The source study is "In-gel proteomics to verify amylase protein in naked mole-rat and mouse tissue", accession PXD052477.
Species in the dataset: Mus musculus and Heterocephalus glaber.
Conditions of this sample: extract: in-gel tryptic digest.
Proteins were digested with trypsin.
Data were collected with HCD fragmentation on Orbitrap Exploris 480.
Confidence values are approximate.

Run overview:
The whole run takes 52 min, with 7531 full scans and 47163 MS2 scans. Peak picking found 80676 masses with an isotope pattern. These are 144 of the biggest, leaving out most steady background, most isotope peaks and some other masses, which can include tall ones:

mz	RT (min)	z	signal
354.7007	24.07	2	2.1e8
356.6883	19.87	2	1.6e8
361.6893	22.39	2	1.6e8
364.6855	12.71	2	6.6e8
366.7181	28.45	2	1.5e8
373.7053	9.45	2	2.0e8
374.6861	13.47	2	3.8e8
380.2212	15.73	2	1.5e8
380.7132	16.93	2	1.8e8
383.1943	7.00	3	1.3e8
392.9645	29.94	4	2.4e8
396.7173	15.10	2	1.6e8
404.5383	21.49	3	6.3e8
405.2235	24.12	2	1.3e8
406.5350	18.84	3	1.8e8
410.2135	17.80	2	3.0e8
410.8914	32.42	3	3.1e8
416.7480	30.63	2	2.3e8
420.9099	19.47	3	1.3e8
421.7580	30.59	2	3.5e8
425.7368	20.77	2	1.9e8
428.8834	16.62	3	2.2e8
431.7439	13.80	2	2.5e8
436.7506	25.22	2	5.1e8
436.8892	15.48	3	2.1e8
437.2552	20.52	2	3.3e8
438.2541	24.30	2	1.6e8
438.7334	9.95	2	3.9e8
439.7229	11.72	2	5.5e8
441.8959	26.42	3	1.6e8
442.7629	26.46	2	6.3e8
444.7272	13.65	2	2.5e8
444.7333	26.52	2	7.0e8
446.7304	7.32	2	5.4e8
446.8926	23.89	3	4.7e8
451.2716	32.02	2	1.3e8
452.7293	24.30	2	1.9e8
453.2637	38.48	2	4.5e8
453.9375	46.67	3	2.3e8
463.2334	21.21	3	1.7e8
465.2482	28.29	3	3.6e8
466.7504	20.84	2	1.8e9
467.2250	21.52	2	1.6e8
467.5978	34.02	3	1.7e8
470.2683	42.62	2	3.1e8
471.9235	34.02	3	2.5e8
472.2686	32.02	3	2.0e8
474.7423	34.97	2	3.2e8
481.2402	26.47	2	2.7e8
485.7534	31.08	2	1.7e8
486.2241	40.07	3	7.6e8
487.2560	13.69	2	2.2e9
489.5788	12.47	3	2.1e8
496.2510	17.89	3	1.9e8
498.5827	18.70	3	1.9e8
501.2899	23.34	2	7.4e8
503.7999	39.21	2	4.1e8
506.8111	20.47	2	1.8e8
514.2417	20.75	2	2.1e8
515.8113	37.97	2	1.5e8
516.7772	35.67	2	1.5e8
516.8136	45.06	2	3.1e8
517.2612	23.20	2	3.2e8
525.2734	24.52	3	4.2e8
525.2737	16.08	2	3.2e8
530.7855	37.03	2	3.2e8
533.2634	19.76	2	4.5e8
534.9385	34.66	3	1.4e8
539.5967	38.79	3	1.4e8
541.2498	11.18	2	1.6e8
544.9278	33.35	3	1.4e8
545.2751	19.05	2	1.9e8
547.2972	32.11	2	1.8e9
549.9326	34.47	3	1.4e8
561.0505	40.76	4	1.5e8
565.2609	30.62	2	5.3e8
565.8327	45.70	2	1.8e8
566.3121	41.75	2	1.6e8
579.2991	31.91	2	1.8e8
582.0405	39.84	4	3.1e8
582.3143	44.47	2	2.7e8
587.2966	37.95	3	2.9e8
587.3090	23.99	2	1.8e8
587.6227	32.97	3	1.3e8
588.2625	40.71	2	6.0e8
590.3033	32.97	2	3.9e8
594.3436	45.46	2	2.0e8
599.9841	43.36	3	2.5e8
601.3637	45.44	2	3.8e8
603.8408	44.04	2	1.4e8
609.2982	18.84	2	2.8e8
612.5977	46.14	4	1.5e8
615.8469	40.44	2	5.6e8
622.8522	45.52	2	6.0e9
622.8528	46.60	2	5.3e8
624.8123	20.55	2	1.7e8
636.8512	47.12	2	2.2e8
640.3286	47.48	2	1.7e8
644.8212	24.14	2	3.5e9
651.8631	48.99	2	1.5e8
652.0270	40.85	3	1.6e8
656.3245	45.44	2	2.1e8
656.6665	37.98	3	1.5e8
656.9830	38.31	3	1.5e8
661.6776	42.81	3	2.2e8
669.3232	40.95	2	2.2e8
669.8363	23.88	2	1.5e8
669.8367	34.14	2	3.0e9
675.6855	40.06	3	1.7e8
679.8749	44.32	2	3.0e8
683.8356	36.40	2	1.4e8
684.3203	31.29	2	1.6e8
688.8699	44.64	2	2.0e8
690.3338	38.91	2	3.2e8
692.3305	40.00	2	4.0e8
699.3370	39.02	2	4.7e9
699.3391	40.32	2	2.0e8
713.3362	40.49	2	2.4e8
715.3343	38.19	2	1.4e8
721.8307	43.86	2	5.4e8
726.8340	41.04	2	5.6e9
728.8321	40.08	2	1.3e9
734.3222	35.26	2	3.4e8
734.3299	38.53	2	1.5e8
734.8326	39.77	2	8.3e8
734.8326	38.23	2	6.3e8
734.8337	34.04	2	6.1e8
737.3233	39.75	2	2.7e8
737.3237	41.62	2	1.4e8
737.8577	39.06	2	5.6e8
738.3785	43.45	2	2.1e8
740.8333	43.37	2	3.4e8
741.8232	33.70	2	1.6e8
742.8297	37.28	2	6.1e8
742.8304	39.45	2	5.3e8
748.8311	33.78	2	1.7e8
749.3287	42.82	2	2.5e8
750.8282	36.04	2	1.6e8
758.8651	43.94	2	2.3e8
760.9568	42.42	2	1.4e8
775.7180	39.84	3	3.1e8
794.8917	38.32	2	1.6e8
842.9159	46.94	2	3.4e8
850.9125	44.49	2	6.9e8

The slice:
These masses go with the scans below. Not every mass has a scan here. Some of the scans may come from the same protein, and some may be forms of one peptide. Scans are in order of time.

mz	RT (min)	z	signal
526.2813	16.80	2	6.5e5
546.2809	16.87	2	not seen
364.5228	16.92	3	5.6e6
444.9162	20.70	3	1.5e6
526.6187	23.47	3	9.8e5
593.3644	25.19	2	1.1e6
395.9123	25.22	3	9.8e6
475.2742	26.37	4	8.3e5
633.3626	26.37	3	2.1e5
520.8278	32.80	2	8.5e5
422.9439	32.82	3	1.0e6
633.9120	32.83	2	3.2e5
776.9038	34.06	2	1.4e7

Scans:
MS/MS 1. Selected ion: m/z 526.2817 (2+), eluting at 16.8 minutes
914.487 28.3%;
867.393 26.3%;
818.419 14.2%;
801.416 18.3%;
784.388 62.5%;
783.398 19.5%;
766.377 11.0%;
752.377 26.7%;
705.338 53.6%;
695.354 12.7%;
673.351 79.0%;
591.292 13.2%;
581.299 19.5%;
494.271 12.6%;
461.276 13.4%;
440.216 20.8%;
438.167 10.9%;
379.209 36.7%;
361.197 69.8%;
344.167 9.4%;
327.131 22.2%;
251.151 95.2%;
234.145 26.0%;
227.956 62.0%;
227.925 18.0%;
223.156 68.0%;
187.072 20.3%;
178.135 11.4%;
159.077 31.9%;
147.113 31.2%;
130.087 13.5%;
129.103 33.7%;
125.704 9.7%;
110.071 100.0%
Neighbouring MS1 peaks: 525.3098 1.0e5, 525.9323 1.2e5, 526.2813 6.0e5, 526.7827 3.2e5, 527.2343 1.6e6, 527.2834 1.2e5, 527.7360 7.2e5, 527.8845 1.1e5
Peak assignments: y(1) (147.113), y(2) (234.145), y(4) (461.276), y(6) (673.351), y(7) (801.416), y(8) (914.487), b(2) (251.151), b(3) (379.209), b(5) (591.292), b(6) (705.338), b(7) (818.419), y(1)-H2O (129.103), y(1)-NH3 (130.087), y(7)-H2O (783.398), y(7)-NH3 (784.388), b(3)-H2O (361.197), b(6)-H2O 2+ (344.167), a(2) (223.156), int PDN (327.131), int PDNL (440.216), H immonium (110.071)
What it could be:
* HLQPDNLSK (0.99)

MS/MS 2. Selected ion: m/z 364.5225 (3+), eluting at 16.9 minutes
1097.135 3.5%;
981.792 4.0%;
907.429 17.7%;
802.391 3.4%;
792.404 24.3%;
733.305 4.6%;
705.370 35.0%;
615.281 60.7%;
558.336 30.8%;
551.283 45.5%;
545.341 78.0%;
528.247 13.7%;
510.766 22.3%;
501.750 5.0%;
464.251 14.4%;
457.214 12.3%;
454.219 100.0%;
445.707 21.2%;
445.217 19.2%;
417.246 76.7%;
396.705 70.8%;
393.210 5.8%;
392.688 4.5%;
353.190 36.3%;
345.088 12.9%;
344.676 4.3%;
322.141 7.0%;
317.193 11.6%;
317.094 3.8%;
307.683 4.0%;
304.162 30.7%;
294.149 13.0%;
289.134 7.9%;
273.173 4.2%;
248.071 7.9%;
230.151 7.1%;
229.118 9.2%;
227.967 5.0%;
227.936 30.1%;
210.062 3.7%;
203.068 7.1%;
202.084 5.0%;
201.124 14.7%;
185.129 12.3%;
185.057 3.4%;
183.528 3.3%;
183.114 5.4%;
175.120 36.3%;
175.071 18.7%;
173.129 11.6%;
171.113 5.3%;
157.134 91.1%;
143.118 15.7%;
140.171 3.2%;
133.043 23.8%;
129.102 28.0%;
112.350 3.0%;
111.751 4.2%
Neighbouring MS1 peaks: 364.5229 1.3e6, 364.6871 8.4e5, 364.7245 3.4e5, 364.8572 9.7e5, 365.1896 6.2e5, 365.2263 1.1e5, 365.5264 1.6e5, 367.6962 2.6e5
Peak assignments: y(1) (175.120), y(2) (304.162), y(3) (417.246), y(4) (545.341), y(4) 2+ (273.173), y(5) (705.370), y(5) 2+ (353.190), y(6) (792.404), y(6) 2+ (396.705), y(7) (907.429), y(7) 2+ (454.219), y(8) 2+ (510.766), b(2) (185.129), y(5)-NH3 2+ (344.676), y(7)-H2O 2+ (445.217), y(7)-NH3 2+ (445.707), y(8)-H2O 2+ (501.750), a(2) (157.134), int DS-CO (175.071), int DS-H2O (185.057), int LD-CO (201.124), int DS (203.068), int LD (229.118), int SC[+57.0215] (248.071), int C[+57.0215]K (289.134), C(cam) immonium (133.043)
What it could be:
* ALDSC[+57.0215]KIER (0.99)

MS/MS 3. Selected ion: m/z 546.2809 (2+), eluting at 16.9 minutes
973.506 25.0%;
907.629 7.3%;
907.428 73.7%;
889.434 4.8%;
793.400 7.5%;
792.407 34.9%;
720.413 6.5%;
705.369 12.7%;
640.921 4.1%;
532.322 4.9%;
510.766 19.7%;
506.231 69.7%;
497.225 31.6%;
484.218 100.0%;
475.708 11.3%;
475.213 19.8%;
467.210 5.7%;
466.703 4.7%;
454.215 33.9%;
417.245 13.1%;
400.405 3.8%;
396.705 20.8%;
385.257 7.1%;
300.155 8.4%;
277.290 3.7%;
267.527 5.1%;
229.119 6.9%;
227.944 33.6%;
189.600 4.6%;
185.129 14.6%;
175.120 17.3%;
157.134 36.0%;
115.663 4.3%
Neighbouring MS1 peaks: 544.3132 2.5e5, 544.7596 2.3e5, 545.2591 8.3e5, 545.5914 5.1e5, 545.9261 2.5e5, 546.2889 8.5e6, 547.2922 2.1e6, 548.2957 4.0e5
Same neutral mass as scan 2, in a different charge state and at about the same time. Recurring here: that scan's y(1), y(3), y(5), y(6), y(6) 2+, y(7), y(7) 2+ and y(8) 2+.
Peak assignments: y(1) (175.120), y(3) (417.245), y(5) (705.369), y(6) (792.407), y(6) 2+ (396.705), y(7) (907.428), y(7) 2+ (454.215), y(8) 2+ (510.766), b(2) (185.129), b(3) (300.155), y(7)-H2O (889.434), a(2) (157.134), int LD (229.119)
What it could be:
* ALDSC[+57.0215]KIER (0.99)

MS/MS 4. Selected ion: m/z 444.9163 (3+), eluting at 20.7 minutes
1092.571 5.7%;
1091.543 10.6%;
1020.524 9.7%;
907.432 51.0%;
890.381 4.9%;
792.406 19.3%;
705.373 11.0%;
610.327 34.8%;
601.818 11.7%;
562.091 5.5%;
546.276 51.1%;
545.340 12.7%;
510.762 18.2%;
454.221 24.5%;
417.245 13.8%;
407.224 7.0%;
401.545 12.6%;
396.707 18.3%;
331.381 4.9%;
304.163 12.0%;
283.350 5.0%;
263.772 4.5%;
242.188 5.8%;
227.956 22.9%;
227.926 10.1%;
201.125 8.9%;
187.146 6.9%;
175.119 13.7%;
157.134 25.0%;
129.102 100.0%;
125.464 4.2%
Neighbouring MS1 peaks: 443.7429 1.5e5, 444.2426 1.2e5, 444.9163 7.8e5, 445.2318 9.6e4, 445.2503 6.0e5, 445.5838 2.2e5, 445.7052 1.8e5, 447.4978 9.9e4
Against scan 3, the neutral mass is about 241.18 Da heavier. Recurring here: scan 3's y(1), y(3), y(5), y(6), y(6) 2+, y(7), y(7) 2+ and y(8) 2+.
Peak assignments: y(1) (175.119), y(2) (304.163), y(3) (417.245), y(4) (545.340), y(5) (705.373), y(6) (792.406), y(6) 2+ (396.707), y(7) (907.432), y(7) 2+ (454.221), y(8) (1020.524), y(8) 2+ (510.762), y(9) (1091.543), y(9) 2+ (546.276), y(10) 2+ (610.327), y(10) 3+ (407.224), b(2) (242.188), y(10)-NH3 2+ (601.818)
What it could be:
* IKALDSC[+57.0215]KIER (0.99)

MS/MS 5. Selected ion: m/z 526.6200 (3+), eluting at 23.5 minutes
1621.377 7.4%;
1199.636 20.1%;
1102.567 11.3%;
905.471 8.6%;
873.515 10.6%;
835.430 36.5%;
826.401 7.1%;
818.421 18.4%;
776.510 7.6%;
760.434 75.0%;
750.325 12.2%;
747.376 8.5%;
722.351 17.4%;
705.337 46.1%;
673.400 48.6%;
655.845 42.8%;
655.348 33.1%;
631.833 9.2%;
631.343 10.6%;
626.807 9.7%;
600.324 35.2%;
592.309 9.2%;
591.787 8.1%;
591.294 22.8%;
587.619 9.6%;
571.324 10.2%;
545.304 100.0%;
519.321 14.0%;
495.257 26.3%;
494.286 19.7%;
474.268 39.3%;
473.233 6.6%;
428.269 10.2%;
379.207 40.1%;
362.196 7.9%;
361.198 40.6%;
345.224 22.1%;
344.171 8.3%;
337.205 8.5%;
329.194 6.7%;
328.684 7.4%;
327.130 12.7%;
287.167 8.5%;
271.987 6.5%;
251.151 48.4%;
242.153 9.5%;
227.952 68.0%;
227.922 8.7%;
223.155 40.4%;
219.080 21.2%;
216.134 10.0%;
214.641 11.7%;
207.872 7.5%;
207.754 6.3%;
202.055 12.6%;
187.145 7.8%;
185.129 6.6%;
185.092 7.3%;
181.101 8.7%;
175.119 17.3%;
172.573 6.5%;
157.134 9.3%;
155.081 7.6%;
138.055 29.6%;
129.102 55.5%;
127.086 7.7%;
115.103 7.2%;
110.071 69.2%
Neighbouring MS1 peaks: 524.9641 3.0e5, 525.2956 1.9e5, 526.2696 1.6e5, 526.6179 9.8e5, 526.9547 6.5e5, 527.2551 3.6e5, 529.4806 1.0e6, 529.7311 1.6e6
Against scan 1, the neutral mass is about 526.29 Da heavier. Shared peaks include scan 1's b(2), b(3), b(5), b(6) and b(7). Shifted by that mass: that scan's y(1) to 673.400 (y(6) here), y(2) to 760.434 (y(7) here), y(6) to 1199.636 (y(11) here).
Peak assignments: y(1) (175.119), y(3) (345.224), y(4) (474.268), y(5) (545.304), y(6) (673.400), y(6) 2+ (337.205), y(7) (760.434), y(8) (873.515), y(9) 2+ (494.286), y(10) (1102.567), y(11) (1199.636), y(11) 2+ (600.324), b(2) (251.151), b(3) (379.207), b(5) (591.294), b(6) (705.337), b(7) (818.421), y(6)-NH3 2+ (328.684), y(12)-H2O 2+ (655.348), y(12)-NH3 2+ (655.845), b(3)-H2O (361.198), b(3)-H2O 2+ (181.101), a(2) (223.155), int SK (216.134), int LQ (242.153), int PDN (327.130), H immonium (110.071)
What it could be:
* HLQPDNLSKAEAVR (0.99)

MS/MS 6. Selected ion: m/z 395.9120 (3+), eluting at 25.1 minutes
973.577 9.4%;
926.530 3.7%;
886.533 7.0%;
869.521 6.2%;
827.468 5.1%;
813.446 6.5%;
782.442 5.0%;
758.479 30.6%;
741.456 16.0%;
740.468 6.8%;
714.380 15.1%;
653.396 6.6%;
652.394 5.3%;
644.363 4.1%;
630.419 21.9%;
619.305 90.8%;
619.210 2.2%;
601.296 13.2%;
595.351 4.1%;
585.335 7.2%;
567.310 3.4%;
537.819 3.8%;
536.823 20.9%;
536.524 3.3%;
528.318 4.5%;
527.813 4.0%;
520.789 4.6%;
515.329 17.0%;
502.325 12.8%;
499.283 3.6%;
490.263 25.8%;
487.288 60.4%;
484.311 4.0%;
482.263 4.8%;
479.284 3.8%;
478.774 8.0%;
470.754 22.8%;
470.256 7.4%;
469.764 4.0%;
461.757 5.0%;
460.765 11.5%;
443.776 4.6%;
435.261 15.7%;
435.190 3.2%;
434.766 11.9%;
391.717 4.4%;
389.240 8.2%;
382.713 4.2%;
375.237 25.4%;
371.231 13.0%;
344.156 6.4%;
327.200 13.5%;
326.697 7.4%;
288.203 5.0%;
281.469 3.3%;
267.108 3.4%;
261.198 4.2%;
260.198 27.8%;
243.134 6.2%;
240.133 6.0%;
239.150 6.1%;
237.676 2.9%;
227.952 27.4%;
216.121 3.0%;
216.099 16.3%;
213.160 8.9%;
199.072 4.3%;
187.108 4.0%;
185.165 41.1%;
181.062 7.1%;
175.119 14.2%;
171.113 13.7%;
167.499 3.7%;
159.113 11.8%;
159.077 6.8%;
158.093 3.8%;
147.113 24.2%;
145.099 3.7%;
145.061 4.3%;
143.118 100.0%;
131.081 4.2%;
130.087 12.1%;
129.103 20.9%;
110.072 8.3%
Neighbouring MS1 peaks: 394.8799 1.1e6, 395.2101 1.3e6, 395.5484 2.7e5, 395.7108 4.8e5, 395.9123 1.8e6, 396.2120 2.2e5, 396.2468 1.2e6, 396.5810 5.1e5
Peak assignments: y(1) (147.113), y(2) (260.198), y(3) (389.240), y(4) (502.325), y(5) (630.419), y(6) (758.479), y(7) (886.533), y(7) 2+ (443.776), y(8) (973.577), y(8) 2+ (487.288), y(9) 2+ (536.823), b(2) (213.160), b(8) (926.530), y(1)-H2O (129.103), y(1)-NH3 (130.087), y(3)-H2O (371.231), y(4)-H2O (484.311), y(6)-H2O (740.468), y(6)-NH3 (741.456), y(7)-H2O 2+ (434.766), y(7)-NH3 2+ (435.261), y(8)-NH3 2+ (478.774), y(9)-H2O 2+ (527.813), a(2) (185.165), int SQQ (344.156), y(9)-H2O 2+ isotope (528.318)
What it could be:
* IVSQQKLELK (0.99)

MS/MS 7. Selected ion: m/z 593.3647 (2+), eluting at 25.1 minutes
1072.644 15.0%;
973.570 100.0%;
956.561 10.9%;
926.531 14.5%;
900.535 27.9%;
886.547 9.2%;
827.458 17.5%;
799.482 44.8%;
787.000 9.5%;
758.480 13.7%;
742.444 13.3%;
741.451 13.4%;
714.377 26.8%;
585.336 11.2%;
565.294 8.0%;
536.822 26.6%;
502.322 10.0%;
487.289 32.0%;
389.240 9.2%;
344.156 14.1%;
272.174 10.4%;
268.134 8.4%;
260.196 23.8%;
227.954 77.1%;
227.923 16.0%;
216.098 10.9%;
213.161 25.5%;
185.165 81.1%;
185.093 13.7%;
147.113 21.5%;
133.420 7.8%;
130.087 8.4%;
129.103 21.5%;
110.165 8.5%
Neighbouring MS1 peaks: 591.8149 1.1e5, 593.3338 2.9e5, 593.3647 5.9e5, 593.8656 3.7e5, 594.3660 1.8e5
The same neutral mass as scan 6, in a different charge state and at about the same time. Recurring here: that scan's y(2), y(3), y(4), y(6), y(7), y(8), y(8) 2+ and y(9) 2+.
Peak assignments: y(1) (147.113), y(2) (260.196), y(3) (389.240), y(4) (502.322), y(6) (758.480), y(7) (886.547), y(8) (973.570), y(8) 2+ (487.289), y(9) (1072.644), y(9) 2+ (536.822), b(2) (213.161), b(8) (926.531), y(1)-H2O (129.103), y(1)-NH3 (130.087), y(6)-NH3 (741.451), a(2) (185.165), int SQ (216.098), int SQQ (344.156)
What it could be:
* IVSQQKLELK (0.99)

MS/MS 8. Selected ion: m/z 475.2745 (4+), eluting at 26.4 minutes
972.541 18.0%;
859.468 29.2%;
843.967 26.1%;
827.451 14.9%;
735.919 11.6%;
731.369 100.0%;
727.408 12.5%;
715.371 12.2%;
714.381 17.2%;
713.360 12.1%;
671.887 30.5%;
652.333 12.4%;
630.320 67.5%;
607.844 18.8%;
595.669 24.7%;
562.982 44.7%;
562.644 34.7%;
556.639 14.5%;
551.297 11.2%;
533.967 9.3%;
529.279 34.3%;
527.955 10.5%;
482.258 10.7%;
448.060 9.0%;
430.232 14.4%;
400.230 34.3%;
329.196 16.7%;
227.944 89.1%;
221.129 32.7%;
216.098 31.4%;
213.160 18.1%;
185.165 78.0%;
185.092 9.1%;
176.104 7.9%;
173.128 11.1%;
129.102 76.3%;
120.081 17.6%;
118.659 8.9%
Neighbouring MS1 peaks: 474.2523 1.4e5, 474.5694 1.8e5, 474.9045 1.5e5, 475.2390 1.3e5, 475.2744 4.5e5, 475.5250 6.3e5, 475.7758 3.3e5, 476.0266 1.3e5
Compared with scan 7, this peptide measures about 712.35 Da heavier. Recurring here: scan 7's b(2). Shifted by that mass: that scan's y(1) to 859.468 (y(8) here), y(2) to 972.541 (y(9) here).
Peak assignments: y(3) (329.196), y(4) (400.230), y(5) (529.279), y(6) (630.320), y(7) (731.369), y(8) (859.468), y(8) 2+ (430.232), y(9) (972.541), y(10) 2+ (551.297), y(11) 2+ (607.844), y(12) 2+ (671.887), y(13) 2+ (735.919), y(15) 3+ (562.644), y(16) 3+ (595.669), b(2) (213.160), y(7)-H2O (713.360), y(13)-NH3 2+ (727.408), a(2) (185.165), int SQ (216.098), y(15) 3+ isotope (562.982)
What it could be:
* IVSQQKLELKTTEAGPR (0.99)

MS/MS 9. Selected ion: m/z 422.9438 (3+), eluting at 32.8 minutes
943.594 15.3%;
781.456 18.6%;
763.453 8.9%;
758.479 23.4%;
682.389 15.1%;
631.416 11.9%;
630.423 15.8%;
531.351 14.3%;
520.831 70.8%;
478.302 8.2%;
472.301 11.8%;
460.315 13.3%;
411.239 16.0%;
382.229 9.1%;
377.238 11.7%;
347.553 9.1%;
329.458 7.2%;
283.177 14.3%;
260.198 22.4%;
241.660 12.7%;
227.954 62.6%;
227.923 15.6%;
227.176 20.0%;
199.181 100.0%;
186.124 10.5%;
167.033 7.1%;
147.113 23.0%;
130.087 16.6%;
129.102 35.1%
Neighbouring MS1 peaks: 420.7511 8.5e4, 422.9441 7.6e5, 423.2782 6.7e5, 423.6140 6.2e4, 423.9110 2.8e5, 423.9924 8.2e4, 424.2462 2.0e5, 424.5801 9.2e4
Peak assignments: y(1) (147.113), y(2) (260.198), y(4) (460.315), y(5) (531.351), y(6) (630.423), y(7) (758.479), y(9) (943.594), y(9) 2+ (472.301), y(10) 2+ (520.831), y(10) 3+ (347.553), b(2) (227.176), y(1)-H2O (129.102), y(1)-NH3 (130.087), a(2) (199.181), int GK (186.124), int PGK (283.177), int PGKQ (411.239)
What it could be:
* LIPGKQVATVIK (0.99)

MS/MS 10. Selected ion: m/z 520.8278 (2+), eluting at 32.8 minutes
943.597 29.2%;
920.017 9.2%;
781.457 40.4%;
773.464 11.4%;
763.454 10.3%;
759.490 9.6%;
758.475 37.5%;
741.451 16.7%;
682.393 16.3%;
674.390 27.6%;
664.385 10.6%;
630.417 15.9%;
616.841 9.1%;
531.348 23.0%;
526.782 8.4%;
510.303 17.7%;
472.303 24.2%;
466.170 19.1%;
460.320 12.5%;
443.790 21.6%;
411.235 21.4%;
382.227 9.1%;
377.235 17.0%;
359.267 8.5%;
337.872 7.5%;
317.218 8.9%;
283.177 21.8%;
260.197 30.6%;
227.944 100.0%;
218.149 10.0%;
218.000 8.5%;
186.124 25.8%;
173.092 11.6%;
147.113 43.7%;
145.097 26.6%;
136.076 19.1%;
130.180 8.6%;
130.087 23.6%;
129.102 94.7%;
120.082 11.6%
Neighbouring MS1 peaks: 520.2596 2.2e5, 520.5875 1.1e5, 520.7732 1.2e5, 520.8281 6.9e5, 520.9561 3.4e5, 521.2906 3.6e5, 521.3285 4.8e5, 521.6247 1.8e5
Against scan 9, this peptide measures about 226.17 Da lighter. The two peak together, so the shorter may have broken off the longer in the ion source. Recurring here: scan 9's y(1), y(2), y(4), y(5), y(6), y(7), y(9) and y(9) 2+.
Peak assignments: y(1) (147.113), y(2) (260.197), y(3) (359.267), y(4) (460.320), y(5) (531.348), y(6) (630.417), y(7) (758.475), y(8) 2+ (443.790), y(9) (943.597), y(9) 2+ (472.303), b(3) (283.177), b(4) (411.235), b(5) (510.303), b(7) (682.393), b(8) (781.457), y(1)-H2O (129.102), y(1)-NH3 (130.087), y(7)-NH3 (741.451), b(7)-H2O (664.385), b(8)-H2O (763.454), b(8)-H2O 2+ (382.227), int AT-CO (145.097), int AT (173.092), int GK (186.124)
What it could be:
* PGKQVATVIK (0.99)

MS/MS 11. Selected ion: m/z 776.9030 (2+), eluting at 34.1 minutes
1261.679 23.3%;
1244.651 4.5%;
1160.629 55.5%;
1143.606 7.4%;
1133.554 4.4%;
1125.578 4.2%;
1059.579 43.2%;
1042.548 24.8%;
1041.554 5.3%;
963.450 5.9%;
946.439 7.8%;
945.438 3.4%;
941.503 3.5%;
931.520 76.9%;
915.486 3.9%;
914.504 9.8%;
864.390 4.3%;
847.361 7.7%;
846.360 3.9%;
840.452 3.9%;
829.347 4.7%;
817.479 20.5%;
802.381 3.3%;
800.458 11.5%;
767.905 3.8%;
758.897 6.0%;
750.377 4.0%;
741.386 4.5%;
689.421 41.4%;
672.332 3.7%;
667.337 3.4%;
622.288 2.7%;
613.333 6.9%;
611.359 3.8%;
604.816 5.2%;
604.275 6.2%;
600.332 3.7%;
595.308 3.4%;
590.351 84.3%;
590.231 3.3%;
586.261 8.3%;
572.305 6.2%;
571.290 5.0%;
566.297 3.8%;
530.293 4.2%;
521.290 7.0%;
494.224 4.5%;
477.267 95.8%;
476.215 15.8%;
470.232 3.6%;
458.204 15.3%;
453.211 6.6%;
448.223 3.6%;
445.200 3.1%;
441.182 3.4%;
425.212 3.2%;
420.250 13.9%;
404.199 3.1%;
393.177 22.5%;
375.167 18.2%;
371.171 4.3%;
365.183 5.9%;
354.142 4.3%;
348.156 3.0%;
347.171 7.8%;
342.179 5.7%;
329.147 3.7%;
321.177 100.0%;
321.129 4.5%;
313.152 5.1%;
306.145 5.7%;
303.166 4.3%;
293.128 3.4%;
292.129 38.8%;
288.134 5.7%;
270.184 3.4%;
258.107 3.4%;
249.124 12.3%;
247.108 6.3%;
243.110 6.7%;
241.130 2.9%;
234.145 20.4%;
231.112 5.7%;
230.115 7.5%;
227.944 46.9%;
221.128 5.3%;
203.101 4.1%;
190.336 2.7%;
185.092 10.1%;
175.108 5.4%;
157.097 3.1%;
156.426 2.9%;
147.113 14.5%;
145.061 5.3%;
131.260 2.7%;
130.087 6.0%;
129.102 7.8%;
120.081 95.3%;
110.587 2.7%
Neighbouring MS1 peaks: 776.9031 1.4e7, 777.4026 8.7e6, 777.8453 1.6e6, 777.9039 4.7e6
Peak assignments: y(1) (147.113), y(2) (234.145), y(3) (321.177), y(4) (420.250), y(5) (477.267), y(6) (590.351), y(7) (689.421), y(8) (817.479), y(9) (931.520), y(10) (1059.579), y(10) 2+ (530.293), y(11) (1160.629), y(12) (1261.679), b(2) (145.061), b(3) (292.129), b(4) (393.177), b(5) (494.224), b(6) (622.288), b(8) (864.390), b(9) (963.450), b(11) (1133.554), y(1)-H2O (129.102), y(1)-NH3 (130.087), y(3)-H2O (303.166), y(8)-NH3 (800.458), y(9)-NH3 (914.504), y(10)-NH3 (1042.548), y(10)-H2O 2+ (521.290), y(11)-NH3 (1143.606), y(11)-NH3 2+ (572.305), y(12)-NH3 (1244.651), b(4)-H2O (375.167), b(5)-H2O (476.215), b(6)-H2O (604.275), b(8)-NH3 (847.361), b(9)-H2O (945.438), a(4) (365.183), p-H2O 2+ (767.905), int GV (157.097), int TT-CO (175.108), int TT-H2O (185.092), int TT (203.101), int FT-CO (221.128), int TQ (230.115), int FT-H2O (231.112), int QN (243.110), int FT (249.124), int VLG (270.184), int GFT-H2O (288.134), int GFT (306.145), int NQV (342.179), int QNQ (371.171), F immonium (120.081)
What it could be:
* SGFTTQNQVLGVSSK (0.99)

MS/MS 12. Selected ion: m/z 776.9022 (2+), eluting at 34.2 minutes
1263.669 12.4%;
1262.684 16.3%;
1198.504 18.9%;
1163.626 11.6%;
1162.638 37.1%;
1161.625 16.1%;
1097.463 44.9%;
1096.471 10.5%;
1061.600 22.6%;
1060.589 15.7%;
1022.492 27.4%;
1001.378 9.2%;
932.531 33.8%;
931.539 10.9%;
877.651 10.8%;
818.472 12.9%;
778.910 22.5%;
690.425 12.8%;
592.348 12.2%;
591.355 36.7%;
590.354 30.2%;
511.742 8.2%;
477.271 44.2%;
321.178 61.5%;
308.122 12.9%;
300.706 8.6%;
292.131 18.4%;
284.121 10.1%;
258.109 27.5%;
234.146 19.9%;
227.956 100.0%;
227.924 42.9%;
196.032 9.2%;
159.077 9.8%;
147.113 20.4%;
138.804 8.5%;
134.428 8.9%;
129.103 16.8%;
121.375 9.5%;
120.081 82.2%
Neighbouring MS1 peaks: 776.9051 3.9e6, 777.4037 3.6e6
The same precursor as scan 11 and at about the same time. The peaks in common include that scan's b(3), y(1), y(2), y(3), y(5), y(6) and y(9).
Peak assignments: y(1) (147.113), y(2) (234.146), y(3) (321.178), y(5) (477.271), y(6) (590.354), y(9) (931.539), b(3) (292.131), y(1)-H2O (129.103), F immonium (120.081)
What it could be:
* SGFTTQNQVLGVSSK (0.99)

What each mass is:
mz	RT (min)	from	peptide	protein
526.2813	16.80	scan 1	HLQPDNLSK	MTTP
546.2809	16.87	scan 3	ALDSC[+57.0215]KIER	MTTP
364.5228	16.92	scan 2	ALDSC[+57.0215]KIER	MTTP
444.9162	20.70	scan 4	IKALDSC[+57.0215]KIER	MTTP
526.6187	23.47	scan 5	HLQPDNLSKAEAVR	MTTP
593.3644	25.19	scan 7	IVSQQKLELK	MTTP
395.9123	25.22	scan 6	IVSQQKLELK	MTTP
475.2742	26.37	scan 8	IVSQQKLELKTTEAGPR	MTTP
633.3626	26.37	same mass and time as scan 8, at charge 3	IVSQQKLELKTTEAGPR	MTTP
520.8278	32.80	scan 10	PGKQVATVIK	MTTP
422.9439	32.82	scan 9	LIPGKQVATVIK	MTTP
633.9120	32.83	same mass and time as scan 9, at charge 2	LIPGKQVATVIK	MTTP
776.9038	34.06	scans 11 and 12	SGFTTQNQVLGVSSK	MTTP

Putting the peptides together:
- Scans 1, 2, 3, 4, 5, 6, 7, 8, 9, 10, 11 and 12: 9 peptides of Microsomal triglyceride transfer protein large subunit (MTTP, G5AP62, Heterocephalus glaber). These scans cover residues 188-213, 250-278 and 314-327 of its 894 residues.